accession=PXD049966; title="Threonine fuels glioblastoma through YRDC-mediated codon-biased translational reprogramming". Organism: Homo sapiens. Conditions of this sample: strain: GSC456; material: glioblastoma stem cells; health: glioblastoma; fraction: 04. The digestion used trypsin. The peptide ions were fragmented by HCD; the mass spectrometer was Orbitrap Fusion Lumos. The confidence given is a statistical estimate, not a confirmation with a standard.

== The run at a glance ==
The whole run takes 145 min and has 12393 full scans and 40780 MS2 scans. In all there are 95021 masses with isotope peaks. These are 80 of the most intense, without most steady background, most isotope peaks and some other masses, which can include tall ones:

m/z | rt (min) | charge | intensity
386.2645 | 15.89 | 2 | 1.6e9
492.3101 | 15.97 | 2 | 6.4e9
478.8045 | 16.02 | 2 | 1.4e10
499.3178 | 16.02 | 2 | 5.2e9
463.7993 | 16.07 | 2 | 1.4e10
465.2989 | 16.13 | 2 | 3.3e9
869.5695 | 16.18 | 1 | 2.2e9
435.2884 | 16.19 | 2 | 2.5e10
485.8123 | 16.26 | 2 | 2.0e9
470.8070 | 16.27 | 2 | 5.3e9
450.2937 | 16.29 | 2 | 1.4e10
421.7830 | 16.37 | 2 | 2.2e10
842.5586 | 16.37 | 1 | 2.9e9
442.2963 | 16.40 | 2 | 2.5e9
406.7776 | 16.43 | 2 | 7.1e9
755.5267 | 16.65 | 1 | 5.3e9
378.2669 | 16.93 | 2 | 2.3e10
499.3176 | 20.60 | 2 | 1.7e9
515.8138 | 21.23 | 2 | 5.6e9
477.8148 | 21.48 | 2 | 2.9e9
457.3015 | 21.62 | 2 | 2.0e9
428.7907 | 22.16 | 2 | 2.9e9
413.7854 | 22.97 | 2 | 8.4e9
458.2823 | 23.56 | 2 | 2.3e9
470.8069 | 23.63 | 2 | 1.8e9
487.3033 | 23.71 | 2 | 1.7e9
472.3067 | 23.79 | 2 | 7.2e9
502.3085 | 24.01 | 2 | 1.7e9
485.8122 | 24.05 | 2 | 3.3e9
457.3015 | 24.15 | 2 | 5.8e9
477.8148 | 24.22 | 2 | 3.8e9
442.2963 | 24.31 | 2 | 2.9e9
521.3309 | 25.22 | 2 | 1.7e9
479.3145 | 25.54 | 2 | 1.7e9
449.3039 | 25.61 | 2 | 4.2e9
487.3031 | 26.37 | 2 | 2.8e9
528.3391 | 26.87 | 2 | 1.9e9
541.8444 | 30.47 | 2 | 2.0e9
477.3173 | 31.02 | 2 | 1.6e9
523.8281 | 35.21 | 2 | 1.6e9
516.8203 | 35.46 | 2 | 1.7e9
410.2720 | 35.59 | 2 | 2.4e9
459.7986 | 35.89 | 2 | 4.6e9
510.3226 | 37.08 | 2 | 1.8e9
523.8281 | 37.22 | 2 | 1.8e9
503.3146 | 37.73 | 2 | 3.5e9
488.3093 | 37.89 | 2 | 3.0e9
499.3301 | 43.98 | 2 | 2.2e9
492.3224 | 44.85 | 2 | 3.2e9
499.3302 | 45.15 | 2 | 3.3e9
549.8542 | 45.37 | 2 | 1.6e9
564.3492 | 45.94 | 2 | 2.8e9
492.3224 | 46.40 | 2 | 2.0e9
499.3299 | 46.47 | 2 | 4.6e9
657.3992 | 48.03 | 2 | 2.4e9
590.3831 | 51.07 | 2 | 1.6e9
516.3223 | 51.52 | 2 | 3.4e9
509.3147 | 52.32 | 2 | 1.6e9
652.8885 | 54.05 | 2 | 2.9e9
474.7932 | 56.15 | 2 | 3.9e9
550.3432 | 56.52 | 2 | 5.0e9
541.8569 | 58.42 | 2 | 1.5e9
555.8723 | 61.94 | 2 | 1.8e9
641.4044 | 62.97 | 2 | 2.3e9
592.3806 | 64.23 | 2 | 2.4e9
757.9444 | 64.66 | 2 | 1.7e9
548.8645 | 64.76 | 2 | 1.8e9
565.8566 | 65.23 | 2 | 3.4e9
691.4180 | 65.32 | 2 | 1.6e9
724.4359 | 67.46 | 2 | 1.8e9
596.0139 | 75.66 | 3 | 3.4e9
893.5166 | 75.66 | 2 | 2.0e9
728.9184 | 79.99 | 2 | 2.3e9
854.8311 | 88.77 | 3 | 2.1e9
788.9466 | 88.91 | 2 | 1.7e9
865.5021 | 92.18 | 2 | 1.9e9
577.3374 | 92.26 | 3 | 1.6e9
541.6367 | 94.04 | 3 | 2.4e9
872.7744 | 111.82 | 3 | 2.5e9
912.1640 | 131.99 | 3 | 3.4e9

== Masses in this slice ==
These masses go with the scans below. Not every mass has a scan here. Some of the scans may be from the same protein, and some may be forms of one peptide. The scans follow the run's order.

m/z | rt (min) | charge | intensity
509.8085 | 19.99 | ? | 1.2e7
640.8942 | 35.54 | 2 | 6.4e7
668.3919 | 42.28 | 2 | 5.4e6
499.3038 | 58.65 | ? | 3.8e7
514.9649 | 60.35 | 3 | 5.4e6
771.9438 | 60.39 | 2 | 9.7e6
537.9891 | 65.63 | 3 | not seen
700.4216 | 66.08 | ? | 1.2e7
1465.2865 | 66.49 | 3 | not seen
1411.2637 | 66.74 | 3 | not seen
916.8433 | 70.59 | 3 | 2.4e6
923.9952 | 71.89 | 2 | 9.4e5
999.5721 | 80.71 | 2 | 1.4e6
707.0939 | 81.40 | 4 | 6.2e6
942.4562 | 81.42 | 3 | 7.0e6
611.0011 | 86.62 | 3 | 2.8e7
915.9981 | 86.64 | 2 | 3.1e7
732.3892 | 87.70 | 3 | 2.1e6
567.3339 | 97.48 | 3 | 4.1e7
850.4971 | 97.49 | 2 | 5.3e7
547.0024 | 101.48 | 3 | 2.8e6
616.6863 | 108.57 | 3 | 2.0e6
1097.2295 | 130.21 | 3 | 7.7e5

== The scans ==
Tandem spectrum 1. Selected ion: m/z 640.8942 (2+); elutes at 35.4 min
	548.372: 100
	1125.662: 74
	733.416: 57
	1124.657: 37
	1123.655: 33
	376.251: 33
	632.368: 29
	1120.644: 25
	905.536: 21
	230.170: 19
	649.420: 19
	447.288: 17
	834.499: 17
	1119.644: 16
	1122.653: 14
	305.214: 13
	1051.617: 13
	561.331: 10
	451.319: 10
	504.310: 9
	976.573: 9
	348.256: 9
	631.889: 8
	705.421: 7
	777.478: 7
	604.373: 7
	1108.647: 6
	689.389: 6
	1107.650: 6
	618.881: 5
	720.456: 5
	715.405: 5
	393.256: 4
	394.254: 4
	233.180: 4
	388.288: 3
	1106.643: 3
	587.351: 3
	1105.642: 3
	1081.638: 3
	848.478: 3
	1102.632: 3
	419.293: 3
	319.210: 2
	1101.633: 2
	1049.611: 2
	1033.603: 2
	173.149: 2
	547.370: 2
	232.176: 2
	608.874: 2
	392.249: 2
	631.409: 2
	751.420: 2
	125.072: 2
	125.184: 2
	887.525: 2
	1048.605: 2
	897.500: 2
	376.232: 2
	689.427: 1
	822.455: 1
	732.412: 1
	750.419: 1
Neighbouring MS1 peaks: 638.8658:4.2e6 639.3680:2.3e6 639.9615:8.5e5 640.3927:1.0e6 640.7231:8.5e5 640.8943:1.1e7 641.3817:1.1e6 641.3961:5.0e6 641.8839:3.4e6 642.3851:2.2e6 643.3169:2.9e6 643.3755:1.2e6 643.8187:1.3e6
Shortlist:
* (+304.21)-AAGGATPK(+304.21) (confidence 99%)
Protein: Histone H1.2 (H1-2, P16403)
Interpreted peaks:
tag ion 305.214
a(1) 348.256
b(1) 376.251
a(2) 419.293
b(2) 447.288
y(1) 451.319
b(3) 504.310
y(2) 548.372
b(4) 561.331
a(5) 604.373
y(3)-H2O 631.409
precursor-H2O^2 631.889
b(5) 632.368
y(3) 649.420
a(6) 705.421
b(6)-H2O 715.405
y(4) 720.456
b(6) 733.416
y(5) 777.478
y(6) 834.499
y(7)-H2O 887.525
y(7) 905.536

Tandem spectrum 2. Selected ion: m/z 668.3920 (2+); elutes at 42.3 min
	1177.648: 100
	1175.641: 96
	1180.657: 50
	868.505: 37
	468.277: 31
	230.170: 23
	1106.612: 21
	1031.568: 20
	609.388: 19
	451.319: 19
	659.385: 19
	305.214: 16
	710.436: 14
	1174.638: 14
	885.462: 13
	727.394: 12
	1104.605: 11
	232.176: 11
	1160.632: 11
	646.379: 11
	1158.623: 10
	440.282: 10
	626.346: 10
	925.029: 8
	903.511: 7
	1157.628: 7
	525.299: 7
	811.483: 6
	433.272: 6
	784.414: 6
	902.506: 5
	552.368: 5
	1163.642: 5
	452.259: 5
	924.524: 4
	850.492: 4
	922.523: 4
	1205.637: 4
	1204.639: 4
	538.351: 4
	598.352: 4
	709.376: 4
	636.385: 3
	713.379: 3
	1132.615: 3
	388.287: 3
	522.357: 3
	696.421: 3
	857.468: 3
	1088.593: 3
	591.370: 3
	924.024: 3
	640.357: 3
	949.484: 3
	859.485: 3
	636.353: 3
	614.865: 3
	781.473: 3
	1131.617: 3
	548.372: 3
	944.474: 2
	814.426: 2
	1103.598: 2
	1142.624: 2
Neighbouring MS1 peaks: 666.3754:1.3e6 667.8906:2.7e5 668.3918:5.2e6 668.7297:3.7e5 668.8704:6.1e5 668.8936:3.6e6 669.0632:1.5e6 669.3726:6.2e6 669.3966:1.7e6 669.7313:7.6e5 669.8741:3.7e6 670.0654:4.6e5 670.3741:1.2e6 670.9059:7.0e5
Shortlist:
* (+304.21)-SSFSTAK(+304.21) (confidence 80%)
* another sequence or form (confidence 20%)
Protein: Mucin-6 (MUC6, Q6W4X9), if the peptide is right
Interpreted peaks:
tag ion 305.214
y(1) 451.319
y(2) 522.357
a(3) 598.352
b(3) 626.346
precursor-H2O^2 659.385
y(4) 710.436
b(4) 713.379
b(5) 814.426
a(6) 857.468
b(6) 885.462

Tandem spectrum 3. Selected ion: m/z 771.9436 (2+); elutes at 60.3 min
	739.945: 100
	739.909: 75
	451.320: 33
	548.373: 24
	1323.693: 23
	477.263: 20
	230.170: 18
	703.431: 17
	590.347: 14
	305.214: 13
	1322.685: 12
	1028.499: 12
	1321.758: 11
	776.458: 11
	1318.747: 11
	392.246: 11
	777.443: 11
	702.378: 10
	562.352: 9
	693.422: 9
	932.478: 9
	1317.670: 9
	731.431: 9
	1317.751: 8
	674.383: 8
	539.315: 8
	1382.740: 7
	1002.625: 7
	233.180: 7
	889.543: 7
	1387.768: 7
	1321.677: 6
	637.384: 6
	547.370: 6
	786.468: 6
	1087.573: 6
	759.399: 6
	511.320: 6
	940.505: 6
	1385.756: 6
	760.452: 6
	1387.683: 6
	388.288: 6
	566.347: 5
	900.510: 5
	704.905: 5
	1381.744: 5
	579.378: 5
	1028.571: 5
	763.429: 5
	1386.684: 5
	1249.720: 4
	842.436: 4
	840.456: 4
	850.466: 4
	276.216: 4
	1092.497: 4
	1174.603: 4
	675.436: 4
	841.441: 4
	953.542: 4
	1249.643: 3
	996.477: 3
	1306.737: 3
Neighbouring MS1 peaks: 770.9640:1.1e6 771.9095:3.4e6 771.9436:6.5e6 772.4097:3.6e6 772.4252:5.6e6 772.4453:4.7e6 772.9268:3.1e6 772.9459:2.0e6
Shortlist:
* (+304.21)-GDILM(+15.99)NQK(+304.21) (confidence 99%)
Protein: Protein O-mannosyl-transferase TMTC3 (TMTC3, Q6ZXV5)
Interpreted peaks:
tag ion 305.214
y(1) 451.320
b(2) 477.263
a(3) 562.352
y(2) 579.378
b(3) 590.347
a(4) 675.436
y(3) 693.422
b(4) 703.431
precursor-CH4SO^2 739.945
precursor-NH3^2 763.429
y(4)-CH4SO 776.458
b(5)-CH4SO 786.468
y(4) 840.456
b(5) 850.466
y(5)-CH4SO 889.543
b(6)-CH4SO 900.510
y(5) 953.542
y(6)-CH4SO 1002.625
b(7)-CH4SO 1028.571

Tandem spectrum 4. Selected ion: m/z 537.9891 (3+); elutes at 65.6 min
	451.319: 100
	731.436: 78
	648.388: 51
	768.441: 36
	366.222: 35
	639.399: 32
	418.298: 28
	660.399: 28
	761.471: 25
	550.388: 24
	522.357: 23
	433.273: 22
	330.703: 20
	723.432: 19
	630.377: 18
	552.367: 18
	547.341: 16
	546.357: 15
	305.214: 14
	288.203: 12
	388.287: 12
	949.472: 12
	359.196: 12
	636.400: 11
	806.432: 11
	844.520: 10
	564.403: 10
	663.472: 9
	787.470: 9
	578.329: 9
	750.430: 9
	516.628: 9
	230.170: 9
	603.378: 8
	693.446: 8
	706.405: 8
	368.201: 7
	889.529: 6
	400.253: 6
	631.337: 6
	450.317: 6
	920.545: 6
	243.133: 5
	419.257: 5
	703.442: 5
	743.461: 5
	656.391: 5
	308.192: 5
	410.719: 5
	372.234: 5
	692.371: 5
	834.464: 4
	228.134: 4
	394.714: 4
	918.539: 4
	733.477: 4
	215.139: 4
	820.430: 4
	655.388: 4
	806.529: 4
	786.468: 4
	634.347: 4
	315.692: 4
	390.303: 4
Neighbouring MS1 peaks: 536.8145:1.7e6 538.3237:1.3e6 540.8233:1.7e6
Shortlist:
* (+304.21)-QLNAIESTK(+304.21) (confidence 99%)
Protein: PHD finger protein 3 (PHF3, Q92576)
Interpreted peaks:
tag ion 305.214
b(1) 433.273
y(1) 451.319
b(2) 546.357
y(2) 552.367
y(3) 639.399
b(3) 660.399
a(4) 703.442
b(4) 731.436
y(4)-H2O 750.430
y(4) 768.441
b(5) 844.520
Probable co-eluting peptide: (+304.21)-IETLQSNAK(+304.21) (3+), giving y(2) 522.357, b(2) 547.341, y(3) 636.400, b(3) 648.388, y(4) 723.432, b(4) 761.471, b(5) 889.529

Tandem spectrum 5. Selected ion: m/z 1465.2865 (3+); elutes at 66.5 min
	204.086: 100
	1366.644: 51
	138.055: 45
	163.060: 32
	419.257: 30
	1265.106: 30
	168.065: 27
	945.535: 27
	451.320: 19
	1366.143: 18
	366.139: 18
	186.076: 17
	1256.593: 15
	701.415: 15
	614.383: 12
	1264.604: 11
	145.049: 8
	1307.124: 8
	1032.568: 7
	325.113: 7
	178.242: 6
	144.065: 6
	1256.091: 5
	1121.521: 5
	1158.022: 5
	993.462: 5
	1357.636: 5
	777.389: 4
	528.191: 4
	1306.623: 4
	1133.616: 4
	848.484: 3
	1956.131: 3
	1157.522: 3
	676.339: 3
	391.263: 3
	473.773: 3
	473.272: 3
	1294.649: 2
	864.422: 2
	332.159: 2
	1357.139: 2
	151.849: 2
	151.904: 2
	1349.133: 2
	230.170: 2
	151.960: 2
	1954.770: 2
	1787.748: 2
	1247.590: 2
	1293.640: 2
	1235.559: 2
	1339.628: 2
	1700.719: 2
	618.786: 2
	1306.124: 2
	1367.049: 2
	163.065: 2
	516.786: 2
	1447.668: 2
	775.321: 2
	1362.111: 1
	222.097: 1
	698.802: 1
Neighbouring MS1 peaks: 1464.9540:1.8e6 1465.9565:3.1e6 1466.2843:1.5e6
Shortlist:
* (+304.21)-NPC(+57.02)TSEQN(+1864.63)C(+57.02)TSPFSYK(+304.21) at M+1 (confidence 90%)
Protein: Integrin beta-1 (ITGB1, P05556)
Interpreted peaks:
HexNAc fragment 138.055
HexNAc fragment 144.065
HexNAc-2H2O 168.065
HexNAc-H2O 186.076
HexNAc 204.086
internal SPF 332.159
HexHexNAc 366.139
a(1) 391.263
b(1) 419.257
y(1) 451.320
y(5)^2 473.272
y(5)^2 13C 473.773
y(6)^2 516.786
Hex2HexNAc 528.191
y(2) 614.383
b(3) 676.339
y(3) 701.415
b(4) 777.389
y(4) 848.484
b(5) 864.422
y(5) 945.535
b(6) 993.462
y(6) 1032.568
b(7) 1121.521
y(7) 1133.616
b(8) 1235.559
Y0^2 1264.604
Y0^2 13C 1265.106
y(8) 1293.640
y(8) 13C 1294.649
Y1^2 1366.143
Y1^2 13C 1366.644

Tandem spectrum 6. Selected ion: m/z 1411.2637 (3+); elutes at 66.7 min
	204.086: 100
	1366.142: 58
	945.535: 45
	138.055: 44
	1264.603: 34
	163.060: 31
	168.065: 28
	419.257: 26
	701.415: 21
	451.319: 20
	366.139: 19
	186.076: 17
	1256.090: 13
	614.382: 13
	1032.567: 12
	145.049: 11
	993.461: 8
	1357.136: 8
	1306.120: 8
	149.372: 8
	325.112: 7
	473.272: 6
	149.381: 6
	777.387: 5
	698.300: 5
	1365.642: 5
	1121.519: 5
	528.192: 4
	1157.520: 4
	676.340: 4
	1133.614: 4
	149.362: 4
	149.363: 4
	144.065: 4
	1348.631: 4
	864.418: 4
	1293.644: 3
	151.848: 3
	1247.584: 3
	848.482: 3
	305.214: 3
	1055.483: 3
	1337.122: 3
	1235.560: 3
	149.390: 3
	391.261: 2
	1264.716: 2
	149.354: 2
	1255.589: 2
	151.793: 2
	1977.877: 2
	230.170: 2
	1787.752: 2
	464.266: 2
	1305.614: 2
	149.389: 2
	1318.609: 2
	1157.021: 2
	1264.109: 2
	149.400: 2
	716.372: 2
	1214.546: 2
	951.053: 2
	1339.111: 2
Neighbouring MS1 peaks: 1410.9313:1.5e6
Shortlist:
* (+304.21)-NPC(+57.02)TSEQN(+1702.58)C(+57.02)TSPFSYK(+304.21) at M+1 (confidence 90%)
Protein: Integrin beta-1 (ITGB1, P05556)
Interpreted peaks:
HexNAc fragment 138.055
HexNAc fragment 144.065
HexNAc-2H2O 168.065
HexNAc-H2O 186.076
HexNAc 204.086
tag ion 305.214
HexHexNAc 366.139
a(1) 391.261
b(1) 419.257
y(1) 451.319
y(5)-H2O^2 464.266
y(5)^2 473.272
Hex2HexNAc 528.192
y(2) 614.382
b(3) 676.340
y(3) 701.415
b(4) 777.387
y(4) 848.482
b(5) 864.418
y(5) 945.535
b(6) 993.461
y(6) 1032.567
y(15)^2 1055.483
b(7) 1121.519
y(7) 1133.614
b(8) 1235.560
Y0^2 1264.603
y(8) 1293.644
Y1^2 1366.142

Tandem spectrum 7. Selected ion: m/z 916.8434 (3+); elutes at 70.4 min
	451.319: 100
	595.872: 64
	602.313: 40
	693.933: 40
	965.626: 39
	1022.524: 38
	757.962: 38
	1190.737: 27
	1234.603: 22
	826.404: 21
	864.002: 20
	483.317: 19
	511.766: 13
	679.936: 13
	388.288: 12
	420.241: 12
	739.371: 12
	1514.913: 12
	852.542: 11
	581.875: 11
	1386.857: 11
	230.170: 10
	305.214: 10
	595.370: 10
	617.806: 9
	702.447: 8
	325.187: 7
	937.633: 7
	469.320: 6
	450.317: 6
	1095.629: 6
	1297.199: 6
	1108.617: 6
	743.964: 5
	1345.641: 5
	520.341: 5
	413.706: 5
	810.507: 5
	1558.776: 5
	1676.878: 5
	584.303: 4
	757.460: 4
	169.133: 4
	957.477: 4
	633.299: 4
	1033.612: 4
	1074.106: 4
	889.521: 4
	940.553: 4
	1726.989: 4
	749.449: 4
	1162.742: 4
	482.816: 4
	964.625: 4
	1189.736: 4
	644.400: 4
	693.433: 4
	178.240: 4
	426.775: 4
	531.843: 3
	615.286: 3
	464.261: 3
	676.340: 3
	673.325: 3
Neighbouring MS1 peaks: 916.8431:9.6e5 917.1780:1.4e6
Shortlist:
* (+304.21)-DK(+304.21)LPQPVQPDPVSHC(+47.98)K(+304.21) (confidence 90%)
Protein: Integrin beta-1 (ITGB1, P05556)
Interpreted peaks:
tag ion 305.214
internal QPV 325.187
y(4)^2 413.706
b(1) 420.241
b(2)^2 426.775
y(1) 451.319
b(3)^2 483.317
y(6)^2 511.766
b(4)^2 531.843
y(2)-H2O 584.303
b(5)^2 595.872
y(2) 602.313
y(8)^2 617.806
internal PDPVSH 633.299
b(6)^2 644.400
y(9)-NH3^2 673.325
b(7)^2 693.933
y(3) 739.371
b(8)-NH3^2 749.449
b(8)^2 757.962
y(4) 826.404
b(2) 852.542
b(10)^2 864.002
a(3) 937.633
b(3) 965.626
y(6) 1022.524
b(14)^2 1074.106
a(5) 1162.742
b(5) 1190.737
y(8) 1234.603
y(9)-NH3 1345.641
b(7) 1386.857
b(8) 1514.913
y(11) 1558.776
b(10) 1726.989

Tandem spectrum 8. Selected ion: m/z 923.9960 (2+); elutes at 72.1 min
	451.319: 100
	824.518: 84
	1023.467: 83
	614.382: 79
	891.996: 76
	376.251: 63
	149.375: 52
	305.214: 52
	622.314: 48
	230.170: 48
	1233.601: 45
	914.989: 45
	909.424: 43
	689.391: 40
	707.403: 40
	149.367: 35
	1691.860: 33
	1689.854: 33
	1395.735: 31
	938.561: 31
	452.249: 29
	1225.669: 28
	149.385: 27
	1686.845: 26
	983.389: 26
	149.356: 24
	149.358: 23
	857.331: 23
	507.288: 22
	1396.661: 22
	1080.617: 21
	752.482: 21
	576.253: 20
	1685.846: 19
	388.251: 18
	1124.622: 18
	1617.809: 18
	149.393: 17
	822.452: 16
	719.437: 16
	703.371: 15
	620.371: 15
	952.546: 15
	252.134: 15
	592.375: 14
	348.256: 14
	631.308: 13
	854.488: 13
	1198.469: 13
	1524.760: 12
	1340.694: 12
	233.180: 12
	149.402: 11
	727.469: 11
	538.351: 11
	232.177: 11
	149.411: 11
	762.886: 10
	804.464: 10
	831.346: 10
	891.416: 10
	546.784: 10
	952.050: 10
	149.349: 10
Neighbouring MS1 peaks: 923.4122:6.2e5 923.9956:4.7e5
Shortlist:
* (+304.21)-W(+15.99)DTGENPIYK(+304.21) (confidence 90%)
Protein: Integrin beta-1 (ITGB1, P05556)
Interpreted peaks:
tag ion 305.214
y(1) 451.319
b(1) 507.288
y(2) 614.382
b(2) 622.314
y(3) 727.469
y(4) 824.518
b(5)-H2O 891.416
b(5) 909.424
precursor-H2O^2 914.989
y(5) 938.561
b(6) 1023.467
y(7) 1124.622
y(8) 1225.669
b(8) 1233.601
y(9) 1340.694
b(9) 1396.661

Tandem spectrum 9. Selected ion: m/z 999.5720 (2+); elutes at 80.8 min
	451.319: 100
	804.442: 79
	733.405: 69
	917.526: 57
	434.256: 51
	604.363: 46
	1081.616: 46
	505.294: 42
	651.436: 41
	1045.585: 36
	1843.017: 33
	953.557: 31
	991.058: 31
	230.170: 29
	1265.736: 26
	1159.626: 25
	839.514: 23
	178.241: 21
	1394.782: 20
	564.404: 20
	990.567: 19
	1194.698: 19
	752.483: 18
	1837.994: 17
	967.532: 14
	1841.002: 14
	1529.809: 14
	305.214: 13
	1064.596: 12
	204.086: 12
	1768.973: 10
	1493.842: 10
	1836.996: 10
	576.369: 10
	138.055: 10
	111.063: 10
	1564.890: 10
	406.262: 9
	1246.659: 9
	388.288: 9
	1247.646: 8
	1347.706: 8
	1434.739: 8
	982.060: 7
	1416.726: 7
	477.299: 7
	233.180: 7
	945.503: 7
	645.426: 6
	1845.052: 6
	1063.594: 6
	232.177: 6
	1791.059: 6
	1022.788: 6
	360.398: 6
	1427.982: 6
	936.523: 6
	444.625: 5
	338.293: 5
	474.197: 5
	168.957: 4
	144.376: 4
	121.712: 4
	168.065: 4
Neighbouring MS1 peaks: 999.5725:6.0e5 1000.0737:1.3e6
Shortlist:
* (+304.21)-EAVEAIQNSTSIK(+304.21) (confidence 99%)
Protein: Cullin-4B (CUL4B, Q13620)
Interpreted peaks:
tag ion 305.214
a(1) 406.262
b(1) 434.256
y(1) 451.319
a(2) 477.299
b(2) 505.294
y(2) 564.404
a(3) 576.369
b(3) 604.363
y(3) 651.436
b(4) 733.405
y(4) 752.483
b(5) 804.442
y(5) 839.514
b(6) 917.526
y(6)-NH3 936.523
y(6) 953.557
precursor-H2O^2 990.567
precursor-NH3^2 991.058
b(7) 1045.585
y(7)-NH3 1064.596
y(7) 1081.616
b(8) 1159.626
y(8) 1194.698
b(9) 1246.659
y(9) 1265.736
b(10) 1347.706
y(10) 1394.782
b(11)-H2O 1416.726
b(11) 1434.739
y(11) 1493.842
b(12)-H2O 1529.809
y(12) 1564.890

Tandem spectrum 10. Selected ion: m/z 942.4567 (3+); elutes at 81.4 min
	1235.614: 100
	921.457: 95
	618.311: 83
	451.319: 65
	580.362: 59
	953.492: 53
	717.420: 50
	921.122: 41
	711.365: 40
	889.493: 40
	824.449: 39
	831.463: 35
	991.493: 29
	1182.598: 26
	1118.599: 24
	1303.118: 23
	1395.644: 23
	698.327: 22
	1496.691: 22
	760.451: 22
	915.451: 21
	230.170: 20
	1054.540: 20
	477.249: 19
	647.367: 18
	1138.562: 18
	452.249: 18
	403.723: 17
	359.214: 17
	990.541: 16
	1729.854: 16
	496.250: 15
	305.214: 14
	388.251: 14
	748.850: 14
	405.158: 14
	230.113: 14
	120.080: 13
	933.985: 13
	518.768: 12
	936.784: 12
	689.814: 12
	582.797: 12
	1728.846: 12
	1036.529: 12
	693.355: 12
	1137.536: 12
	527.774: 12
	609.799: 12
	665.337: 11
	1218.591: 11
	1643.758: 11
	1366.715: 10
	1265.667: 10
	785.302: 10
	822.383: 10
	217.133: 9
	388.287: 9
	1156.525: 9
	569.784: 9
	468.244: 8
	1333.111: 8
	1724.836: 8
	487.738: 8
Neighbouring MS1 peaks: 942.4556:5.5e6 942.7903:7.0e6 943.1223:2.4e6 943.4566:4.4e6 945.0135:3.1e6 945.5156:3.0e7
Shortlist:
* (+304.21)-M(+15.99)TGTLETQFTC(+57.02)PFC(+57.02)NHEK(+304.21) (confidence 99%)
Protein: Transcription elongation factor 1 homolog (ELOF1, P60002)
Interpreted peaks:
imm. F 120.080
internal TQ 230.113
tag ion 305.214
y(3)^2 359.214
internal C(+57.02)PF 405.158
y(1) 451.319
b(1) 452.249
y(5)-NH3^2 487.738
y(5)^2 496.250
y(6)^2 569.784
y(2) 580.362
y(7)-NH3^2 609.799
y(7)^2 618.311
b(4)-CH4SO 647.367
y(8)-NH3^2 689.814
b(4)-H2O 693.355
y(8)^2 698.327
b(4) 711.365
y(3) 717.420
y(9)^2 748.850
b(5)-CH4SO 760.451
internal PFC(+57.02)NHE 785.302
y(10)^2 822.383
b(5) 824.449
y(4) 831.463
b(6)-CH4SO 889.493
precursor-CH4SO^3 921.122
precursor-CH4SO^3 13C 921.457
precursor-NH3^3 936.784
b(6) 953.492
b(7)-CH4SO 990.541
y(5) 991.493
b(7)-H2O 1036.529
b(7) 1054.540
b(8)-CH4SO 1118.599
y(6) 1138.562
b(8) 1182.598
y(7)-NH3 1218.591
y(7) 1235.614
b(9)-CH4SO 1265.667
b(10)-CH4SO 1366.715
y(8) 1395.644
y(9) 1496.691
y(10) 1643.758

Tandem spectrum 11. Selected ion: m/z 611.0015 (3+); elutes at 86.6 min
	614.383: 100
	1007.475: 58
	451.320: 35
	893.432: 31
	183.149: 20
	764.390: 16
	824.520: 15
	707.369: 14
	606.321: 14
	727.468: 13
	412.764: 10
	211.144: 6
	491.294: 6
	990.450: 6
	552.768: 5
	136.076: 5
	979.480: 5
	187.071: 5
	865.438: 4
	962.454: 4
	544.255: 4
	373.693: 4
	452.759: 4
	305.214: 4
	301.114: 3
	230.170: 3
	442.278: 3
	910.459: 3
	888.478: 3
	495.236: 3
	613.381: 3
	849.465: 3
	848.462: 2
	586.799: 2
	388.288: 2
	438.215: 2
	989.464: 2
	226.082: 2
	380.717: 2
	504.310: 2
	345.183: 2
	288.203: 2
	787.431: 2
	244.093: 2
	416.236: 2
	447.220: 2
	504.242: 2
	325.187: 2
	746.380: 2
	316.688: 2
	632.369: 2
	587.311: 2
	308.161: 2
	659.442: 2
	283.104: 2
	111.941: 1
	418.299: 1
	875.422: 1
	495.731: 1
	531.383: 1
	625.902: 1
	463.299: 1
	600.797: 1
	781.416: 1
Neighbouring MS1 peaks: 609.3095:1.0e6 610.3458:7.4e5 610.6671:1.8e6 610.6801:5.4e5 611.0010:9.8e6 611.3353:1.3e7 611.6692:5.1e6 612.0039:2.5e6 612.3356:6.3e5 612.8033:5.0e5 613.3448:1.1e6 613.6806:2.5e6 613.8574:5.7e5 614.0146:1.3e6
Against scan 8, this peptide measures about 15.99 Da lighter. Recurring here: that scan's y(1), y(2), y(3) and y(4). Shifted by that mass: that scan's b(1) to 491.294, b(2) to 606.321, b(5) to 893.432, b(6) to 1007.475.
Shortlist:
* (+304.21)-WDTGENPIYK(+304.21) (confidence 99%)
Protein: Integrin beta-1 (ITGB1, P05556)
Interpreted peaks:
imm. Y 136.076
internal PI-CO 183.149
internal GE 187.071
internal PI 211.144
internal EN-H2O 226.082
internal EN 244.093
internal GEN-H2O 283.104
internal GEN 301.114
tag ion 305.214
internal NPI 325.187
y(4)^2 412.764
y(1) 451.320
a(1) 463.299
b(1) 491.294
b(2) 606.321
y(2) 614.383
b(3) 707.369
y(3) 727.468
b(4)-H2O 746.380
b(4) 764.390
y(4) 824.520
a(5) 865.438
b(5)-H2O 875.422
b(5) 893.432
a(6) 979.480
b(6)-H2O 989.464
b(6)-NH3 990.450
b(6) 1007.475

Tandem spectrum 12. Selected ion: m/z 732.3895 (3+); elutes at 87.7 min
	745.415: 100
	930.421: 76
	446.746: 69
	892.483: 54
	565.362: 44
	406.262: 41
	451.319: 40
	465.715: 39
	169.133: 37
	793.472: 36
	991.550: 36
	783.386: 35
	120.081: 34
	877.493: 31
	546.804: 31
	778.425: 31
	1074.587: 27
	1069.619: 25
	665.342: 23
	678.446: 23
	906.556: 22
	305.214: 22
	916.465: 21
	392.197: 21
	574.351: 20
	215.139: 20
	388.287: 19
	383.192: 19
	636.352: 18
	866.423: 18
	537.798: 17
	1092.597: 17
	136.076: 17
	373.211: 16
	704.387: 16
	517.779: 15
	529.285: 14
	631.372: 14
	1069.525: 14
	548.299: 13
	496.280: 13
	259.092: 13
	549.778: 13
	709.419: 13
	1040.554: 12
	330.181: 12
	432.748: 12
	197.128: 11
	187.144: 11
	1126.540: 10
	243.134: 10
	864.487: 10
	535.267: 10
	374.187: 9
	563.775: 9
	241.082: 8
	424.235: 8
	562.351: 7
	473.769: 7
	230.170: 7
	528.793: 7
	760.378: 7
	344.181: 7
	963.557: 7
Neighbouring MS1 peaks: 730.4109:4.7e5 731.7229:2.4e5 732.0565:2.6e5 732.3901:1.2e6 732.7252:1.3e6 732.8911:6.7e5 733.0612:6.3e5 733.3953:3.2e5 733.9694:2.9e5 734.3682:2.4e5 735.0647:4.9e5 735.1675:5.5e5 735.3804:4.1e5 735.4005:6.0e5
Shortlist:
* (+304.21)-TTEM(+15.99)M(+15.99)PVYLDLNK(+304.21) (confidence 99%)
Protein: E3 ISG15--protein ligase HERC5 (HERC5, Q9UII4)
Interpreted peaks:
imm. Y 136.076
tag ion 305.214
b(1) 406.262
y(1) 451.319
y(2) 565.362
b(3) 636.352
y(3) 678.446
b(4) 783.386
y(4) 793.472
b(5)-CH4SO 866.423
y(5) 906.556
b(5) 930.421
y(6) 1069.619
b(7) 1126.540

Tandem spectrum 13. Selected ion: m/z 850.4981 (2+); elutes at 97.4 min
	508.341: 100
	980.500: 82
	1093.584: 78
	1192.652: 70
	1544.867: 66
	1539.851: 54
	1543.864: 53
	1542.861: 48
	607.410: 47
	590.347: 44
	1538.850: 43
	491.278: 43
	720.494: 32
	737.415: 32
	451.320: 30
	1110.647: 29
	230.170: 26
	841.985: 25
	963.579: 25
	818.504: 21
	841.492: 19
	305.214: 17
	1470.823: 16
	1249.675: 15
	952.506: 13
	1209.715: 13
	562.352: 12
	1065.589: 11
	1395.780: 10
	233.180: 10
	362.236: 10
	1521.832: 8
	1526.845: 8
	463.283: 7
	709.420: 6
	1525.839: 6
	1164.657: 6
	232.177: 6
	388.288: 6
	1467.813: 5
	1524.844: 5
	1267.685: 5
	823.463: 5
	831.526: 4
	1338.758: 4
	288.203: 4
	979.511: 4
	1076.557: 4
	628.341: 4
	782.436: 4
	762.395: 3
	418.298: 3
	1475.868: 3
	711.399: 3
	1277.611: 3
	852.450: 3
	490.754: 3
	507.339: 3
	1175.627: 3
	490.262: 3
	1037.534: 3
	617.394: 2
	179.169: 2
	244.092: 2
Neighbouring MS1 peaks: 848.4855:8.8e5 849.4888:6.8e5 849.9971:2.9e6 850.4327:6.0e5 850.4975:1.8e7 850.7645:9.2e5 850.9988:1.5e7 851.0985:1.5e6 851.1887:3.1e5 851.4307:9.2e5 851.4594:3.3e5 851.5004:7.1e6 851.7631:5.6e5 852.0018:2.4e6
Shortlist:
* (+304.21)-GEVFNELVGK(+304.21) (confidence 99%)
Protein: Integrin beta-1 (ITGB1, P05556)
Interpreted peaks:
internal NE 244.092
tag ion 305.214
b(1) 362.236
y(1) 451.320
a(2) 463.283
b(2) 491.278
y(2) 508.341
a(3) 562.352
b(3) 590.347
y(3) 607.410
a(4) 709.420
y(4) 720.494
b(4) 737.415
y(5)-H2O 831.526
precursor-H2O^2 841.492
precursor-NH3^2 841.985
a(6) 952.506
y(6) 963.579
b(6) 980.500
a(7) 1065.589
b(7)-NH3 1076.557
b(7) 1093.584
y(7) 1110.647
a(8) 1164.657
b(8)-NH3 1175.627
b(8) 1192.652
y(8) 1209.715
b(9) 1249.675
y(9) 1338.758

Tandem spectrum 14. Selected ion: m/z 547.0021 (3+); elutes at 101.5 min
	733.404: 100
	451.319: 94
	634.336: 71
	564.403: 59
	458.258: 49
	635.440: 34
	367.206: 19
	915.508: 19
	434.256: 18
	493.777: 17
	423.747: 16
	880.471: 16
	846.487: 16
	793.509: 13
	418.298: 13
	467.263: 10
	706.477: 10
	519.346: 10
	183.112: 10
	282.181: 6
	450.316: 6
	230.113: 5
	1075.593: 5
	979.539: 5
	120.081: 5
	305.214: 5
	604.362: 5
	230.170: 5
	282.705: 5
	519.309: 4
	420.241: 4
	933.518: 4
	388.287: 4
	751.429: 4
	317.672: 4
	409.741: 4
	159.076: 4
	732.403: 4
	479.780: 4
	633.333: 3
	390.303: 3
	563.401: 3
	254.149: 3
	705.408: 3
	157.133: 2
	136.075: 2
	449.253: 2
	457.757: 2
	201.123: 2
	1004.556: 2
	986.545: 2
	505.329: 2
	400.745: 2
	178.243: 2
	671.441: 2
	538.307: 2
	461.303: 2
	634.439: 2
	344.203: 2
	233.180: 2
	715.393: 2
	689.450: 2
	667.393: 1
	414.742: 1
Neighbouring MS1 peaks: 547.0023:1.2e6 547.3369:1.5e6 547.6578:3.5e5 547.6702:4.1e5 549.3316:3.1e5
Shortlist:
* (+304.21)-DVDVLSAALK(+304.21) (confidence 99%)
Protein: Mitochondrial potassium channel (CCDC51, Q96ER9)
Interpreted peaks:
internal SA 159.076
internal LS-H2O 183.112
internal LS 201.123
internal SAA 230.113
y(2)^2 282.705
tag ion 305.214
b(1) 420.241
y(1) 451.319
b(2) 519.309
y(2) 564.403
b(3) 634.336
y(3) 635.440
y(4)-NH3 689.450
a(4) 705.408
y(4) 706.477
b(4)-H2O 715.393
b(4) 733.404
y(5) 793.509
b(5) 846.487
b(6)-H2O 915.508
b(6) 933.518
b(7)-H2O 986.545
b(7) 1004.556
b(8) 1075.593

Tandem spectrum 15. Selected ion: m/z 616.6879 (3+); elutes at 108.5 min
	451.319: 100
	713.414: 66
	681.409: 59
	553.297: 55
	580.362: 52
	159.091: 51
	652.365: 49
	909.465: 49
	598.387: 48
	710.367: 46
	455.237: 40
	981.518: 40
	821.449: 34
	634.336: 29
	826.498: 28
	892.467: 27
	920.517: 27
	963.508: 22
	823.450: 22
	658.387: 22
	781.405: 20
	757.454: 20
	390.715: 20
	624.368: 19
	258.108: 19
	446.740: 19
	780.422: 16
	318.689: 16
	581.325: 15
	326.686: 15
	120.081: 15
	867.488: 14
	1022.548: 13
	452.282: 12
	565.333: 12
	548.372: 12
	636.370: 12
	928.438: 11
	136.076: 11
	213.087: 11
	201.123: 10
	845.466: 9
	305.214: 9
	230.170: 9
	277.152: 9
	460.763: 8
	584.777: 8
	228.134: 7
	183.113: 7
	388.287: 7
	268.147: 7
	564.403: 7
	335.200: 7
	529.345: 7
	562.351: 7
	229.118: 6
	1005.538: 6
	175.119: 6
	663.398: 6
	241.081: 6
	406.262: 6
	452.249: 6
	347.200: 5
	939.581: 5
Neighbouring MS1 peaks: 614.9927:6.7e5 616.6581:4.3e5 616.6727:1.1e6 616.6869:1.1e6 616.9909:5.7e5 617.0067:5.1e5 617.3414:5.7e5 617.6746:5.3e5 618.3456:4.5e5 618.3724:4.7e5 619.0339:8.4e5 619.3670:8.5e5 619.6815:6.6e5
Shortlist:
* (+304.21)-TM(+15.99)VQELLDFK(+304.21) (confidence 99%)
Protein: Cullin-4B (CUL4B, Q13620)
Interpreted peaks:
imm. F 120.081
tag ion 305.214
b(1) 406.262
y(1) 451.319
b(2) 553.297
y(2) 598.387
a(3) 624.368
b(3) 652.365
y(3) 713.414
b(4) 780.422
y(4) 826.498
b(5)-CH4SO 845.466
b(5) 909.465
y(5) 939.581
b(6) 1022.548
Probable co-eluting peptide: (+304.21)-FEELSAWTEK(+304.21) (3+), giving y(2) 580.362, b(2) 581.325, y(3) 681.409, b(3) 710.367, b(4) 823.450, y(4) 867.488, b(6) 981.518

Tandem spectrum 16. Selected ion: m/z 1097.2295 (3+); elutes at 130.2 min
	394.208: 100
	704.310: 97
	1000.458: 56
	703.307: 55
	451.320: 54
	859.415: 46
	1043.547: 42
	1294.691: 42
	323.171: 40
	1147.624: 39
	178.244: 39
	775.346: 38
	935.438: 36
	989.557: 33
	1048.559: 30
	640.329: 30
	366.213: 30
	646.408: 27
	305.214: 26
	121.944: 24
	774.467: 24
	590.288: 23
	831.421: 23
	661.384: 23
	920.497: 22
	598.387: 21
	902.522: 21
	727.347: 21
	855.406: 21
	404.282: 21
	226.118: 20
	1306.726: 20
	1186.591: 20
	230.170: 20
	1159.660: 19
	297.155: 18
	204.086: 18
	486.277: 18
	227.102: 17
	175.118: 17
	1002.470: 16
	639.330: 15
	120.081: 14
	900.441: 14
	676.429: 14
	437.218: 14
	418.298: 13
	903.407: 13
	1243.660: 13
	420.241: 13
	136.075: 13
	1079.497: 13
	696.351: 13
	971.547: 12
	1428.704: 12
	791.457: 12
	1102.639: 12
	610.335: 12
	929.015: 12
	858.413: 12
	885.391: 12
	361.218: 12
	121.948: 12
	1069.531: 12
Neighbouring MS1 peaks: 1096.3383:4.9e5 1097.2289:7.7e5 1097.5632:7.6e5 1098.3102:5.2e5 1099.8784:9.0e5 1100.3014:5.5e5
Shortlist:
* (+304.21)-VQELQSLGFGPEEGSLQALFQHGGDVSR (confidence 99%)
Protein: E3 ubiquitin-protein ligase RNF31 (RNF31, Q96EP0)
Interpreted peaks:
imm. F 120.081
y(1) 175.118
tag ion 305.214
y(3) 361.218
b(1) 404.282
y(6) 590.288
b(3) 661.384
y(7) 727.347
b(4) 774.467
y(8) 855.406
b(5) 902.522
b(6)-H2O 971.547
b(6) 989.557
y(9) 1002.470
b(7) 1102.639
b(8) 1159.660
y(11) 1186.591
b(9) 1306.726

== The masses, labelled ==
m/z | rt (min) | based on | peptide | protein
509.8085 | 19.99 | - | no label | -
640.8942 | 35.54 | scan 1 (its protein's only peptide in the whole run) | (+304.21)-AAGGATPK(+304.21) | H1-2 (rests on one peptide)
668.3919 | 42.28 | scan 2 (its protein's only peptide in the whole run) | (+304.21)-SSFSTAK(+304.21) (uncertain) | MUC6, if the peptide is right (rests on one peptide)
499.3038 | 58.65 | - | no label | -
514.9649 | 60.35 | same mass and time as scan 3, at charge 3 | (+304.21)-GDILM(+15.99)NQK(+304.21) | TMTC3
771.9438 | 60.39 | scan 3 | (+304.21)-GDILM(+15.99)NQK(+304.21) | TMTC3
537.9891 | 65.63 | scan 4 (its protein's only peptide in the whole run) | (+304.21)-QLNAIESTK(+304.21) | PHF3 (rests on one peptide)
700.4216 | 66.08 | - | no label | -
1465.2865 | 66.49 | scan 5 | (+304.21)-NPC(+57.02)TSEQN(+1864.63)C(+57.02)TSPFSYK(+304.21) at M+1 | ITGB1
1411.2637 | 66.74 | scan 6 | (+304.21)-NPC(+57.02)TSEQN(+1702.58)C(+57.02)TSPFSYK(+304.21) at M+1 | ITGB1
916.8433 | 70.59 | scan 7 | (+304.21)-DK(+304.21)LPQPVQPDPVSHC(+47.98)K(+304.21) | ITGB1
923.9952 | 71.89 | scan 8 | (+304.21)-W(+15.99)DTGENPIYK(+304.21) | ITGB1
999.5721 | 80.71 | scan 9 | (+304.21)-EAVEAIQNSTSIK(+304.21) | CUL4B
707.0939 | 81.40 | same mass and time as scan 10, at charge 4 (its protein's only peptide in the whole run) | (+304.21)-M(+15.99)TGTLETQFTC(+57.02)PFC(+57.02)NHEK(+304.21) | ELOF1 (rests on one peptide)
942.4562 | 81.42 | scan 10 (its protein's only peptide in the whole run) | (+304.21)-M(+15.99)TGTLETQFTC(+57.02)PFC(+57.02)NHEK(+304.21) | ELOF1 (rests on one peptide)
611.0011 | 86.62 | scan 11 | (+304.21)-WDTGENPIYK(+304.21) | ITGB1
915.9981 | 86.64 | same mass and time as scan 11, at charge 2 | (+304.21)-WDTGENPIYK(+304.21) | ITGB1
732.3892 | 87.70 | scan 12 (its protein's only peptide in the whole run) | (+304.21)-TTEM(+15.99)M(+15.99)PVYLDLNK(+304.21) | HERC5 (rests on one peptide)
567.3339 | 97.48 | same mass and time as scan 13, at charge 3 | (+304.21)-GEVFNELVGK(+304.21) | ITGB1
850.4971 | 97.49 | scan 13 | (+304.21)-GEVFNELVGK(+304.21) | ITGB1
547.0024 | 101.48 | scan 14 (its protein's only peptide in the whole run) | (+304.21)-DVDVLSAALK(+304.21) | CCDC51 (rests on one peptide)
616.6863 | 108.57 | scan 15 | (+304.21)-TM(+15.99)VQELLDFK(+304.21) | CUL4B
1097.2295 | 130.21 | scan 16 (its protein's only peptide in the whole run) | (+304.21)-VQELQSLGFGPEEGSLQALFQHGGDVSR | RNF31 (rests on one peptide)

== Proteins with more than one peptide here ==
- Scans 5, 6, 7, 8, 11 and 13: 4 peptides of Integrin beta-1 (ITGB1, P05556). These scans cover residues 205-220, 229-238, 677-692 and 775-784 of its 798 residues.
- Scans 9 and 15: 2 peptides of Cullin-4B (CUL4B, Q13620). These scans cover residues 222-234 and 514-523 of its 913 residues.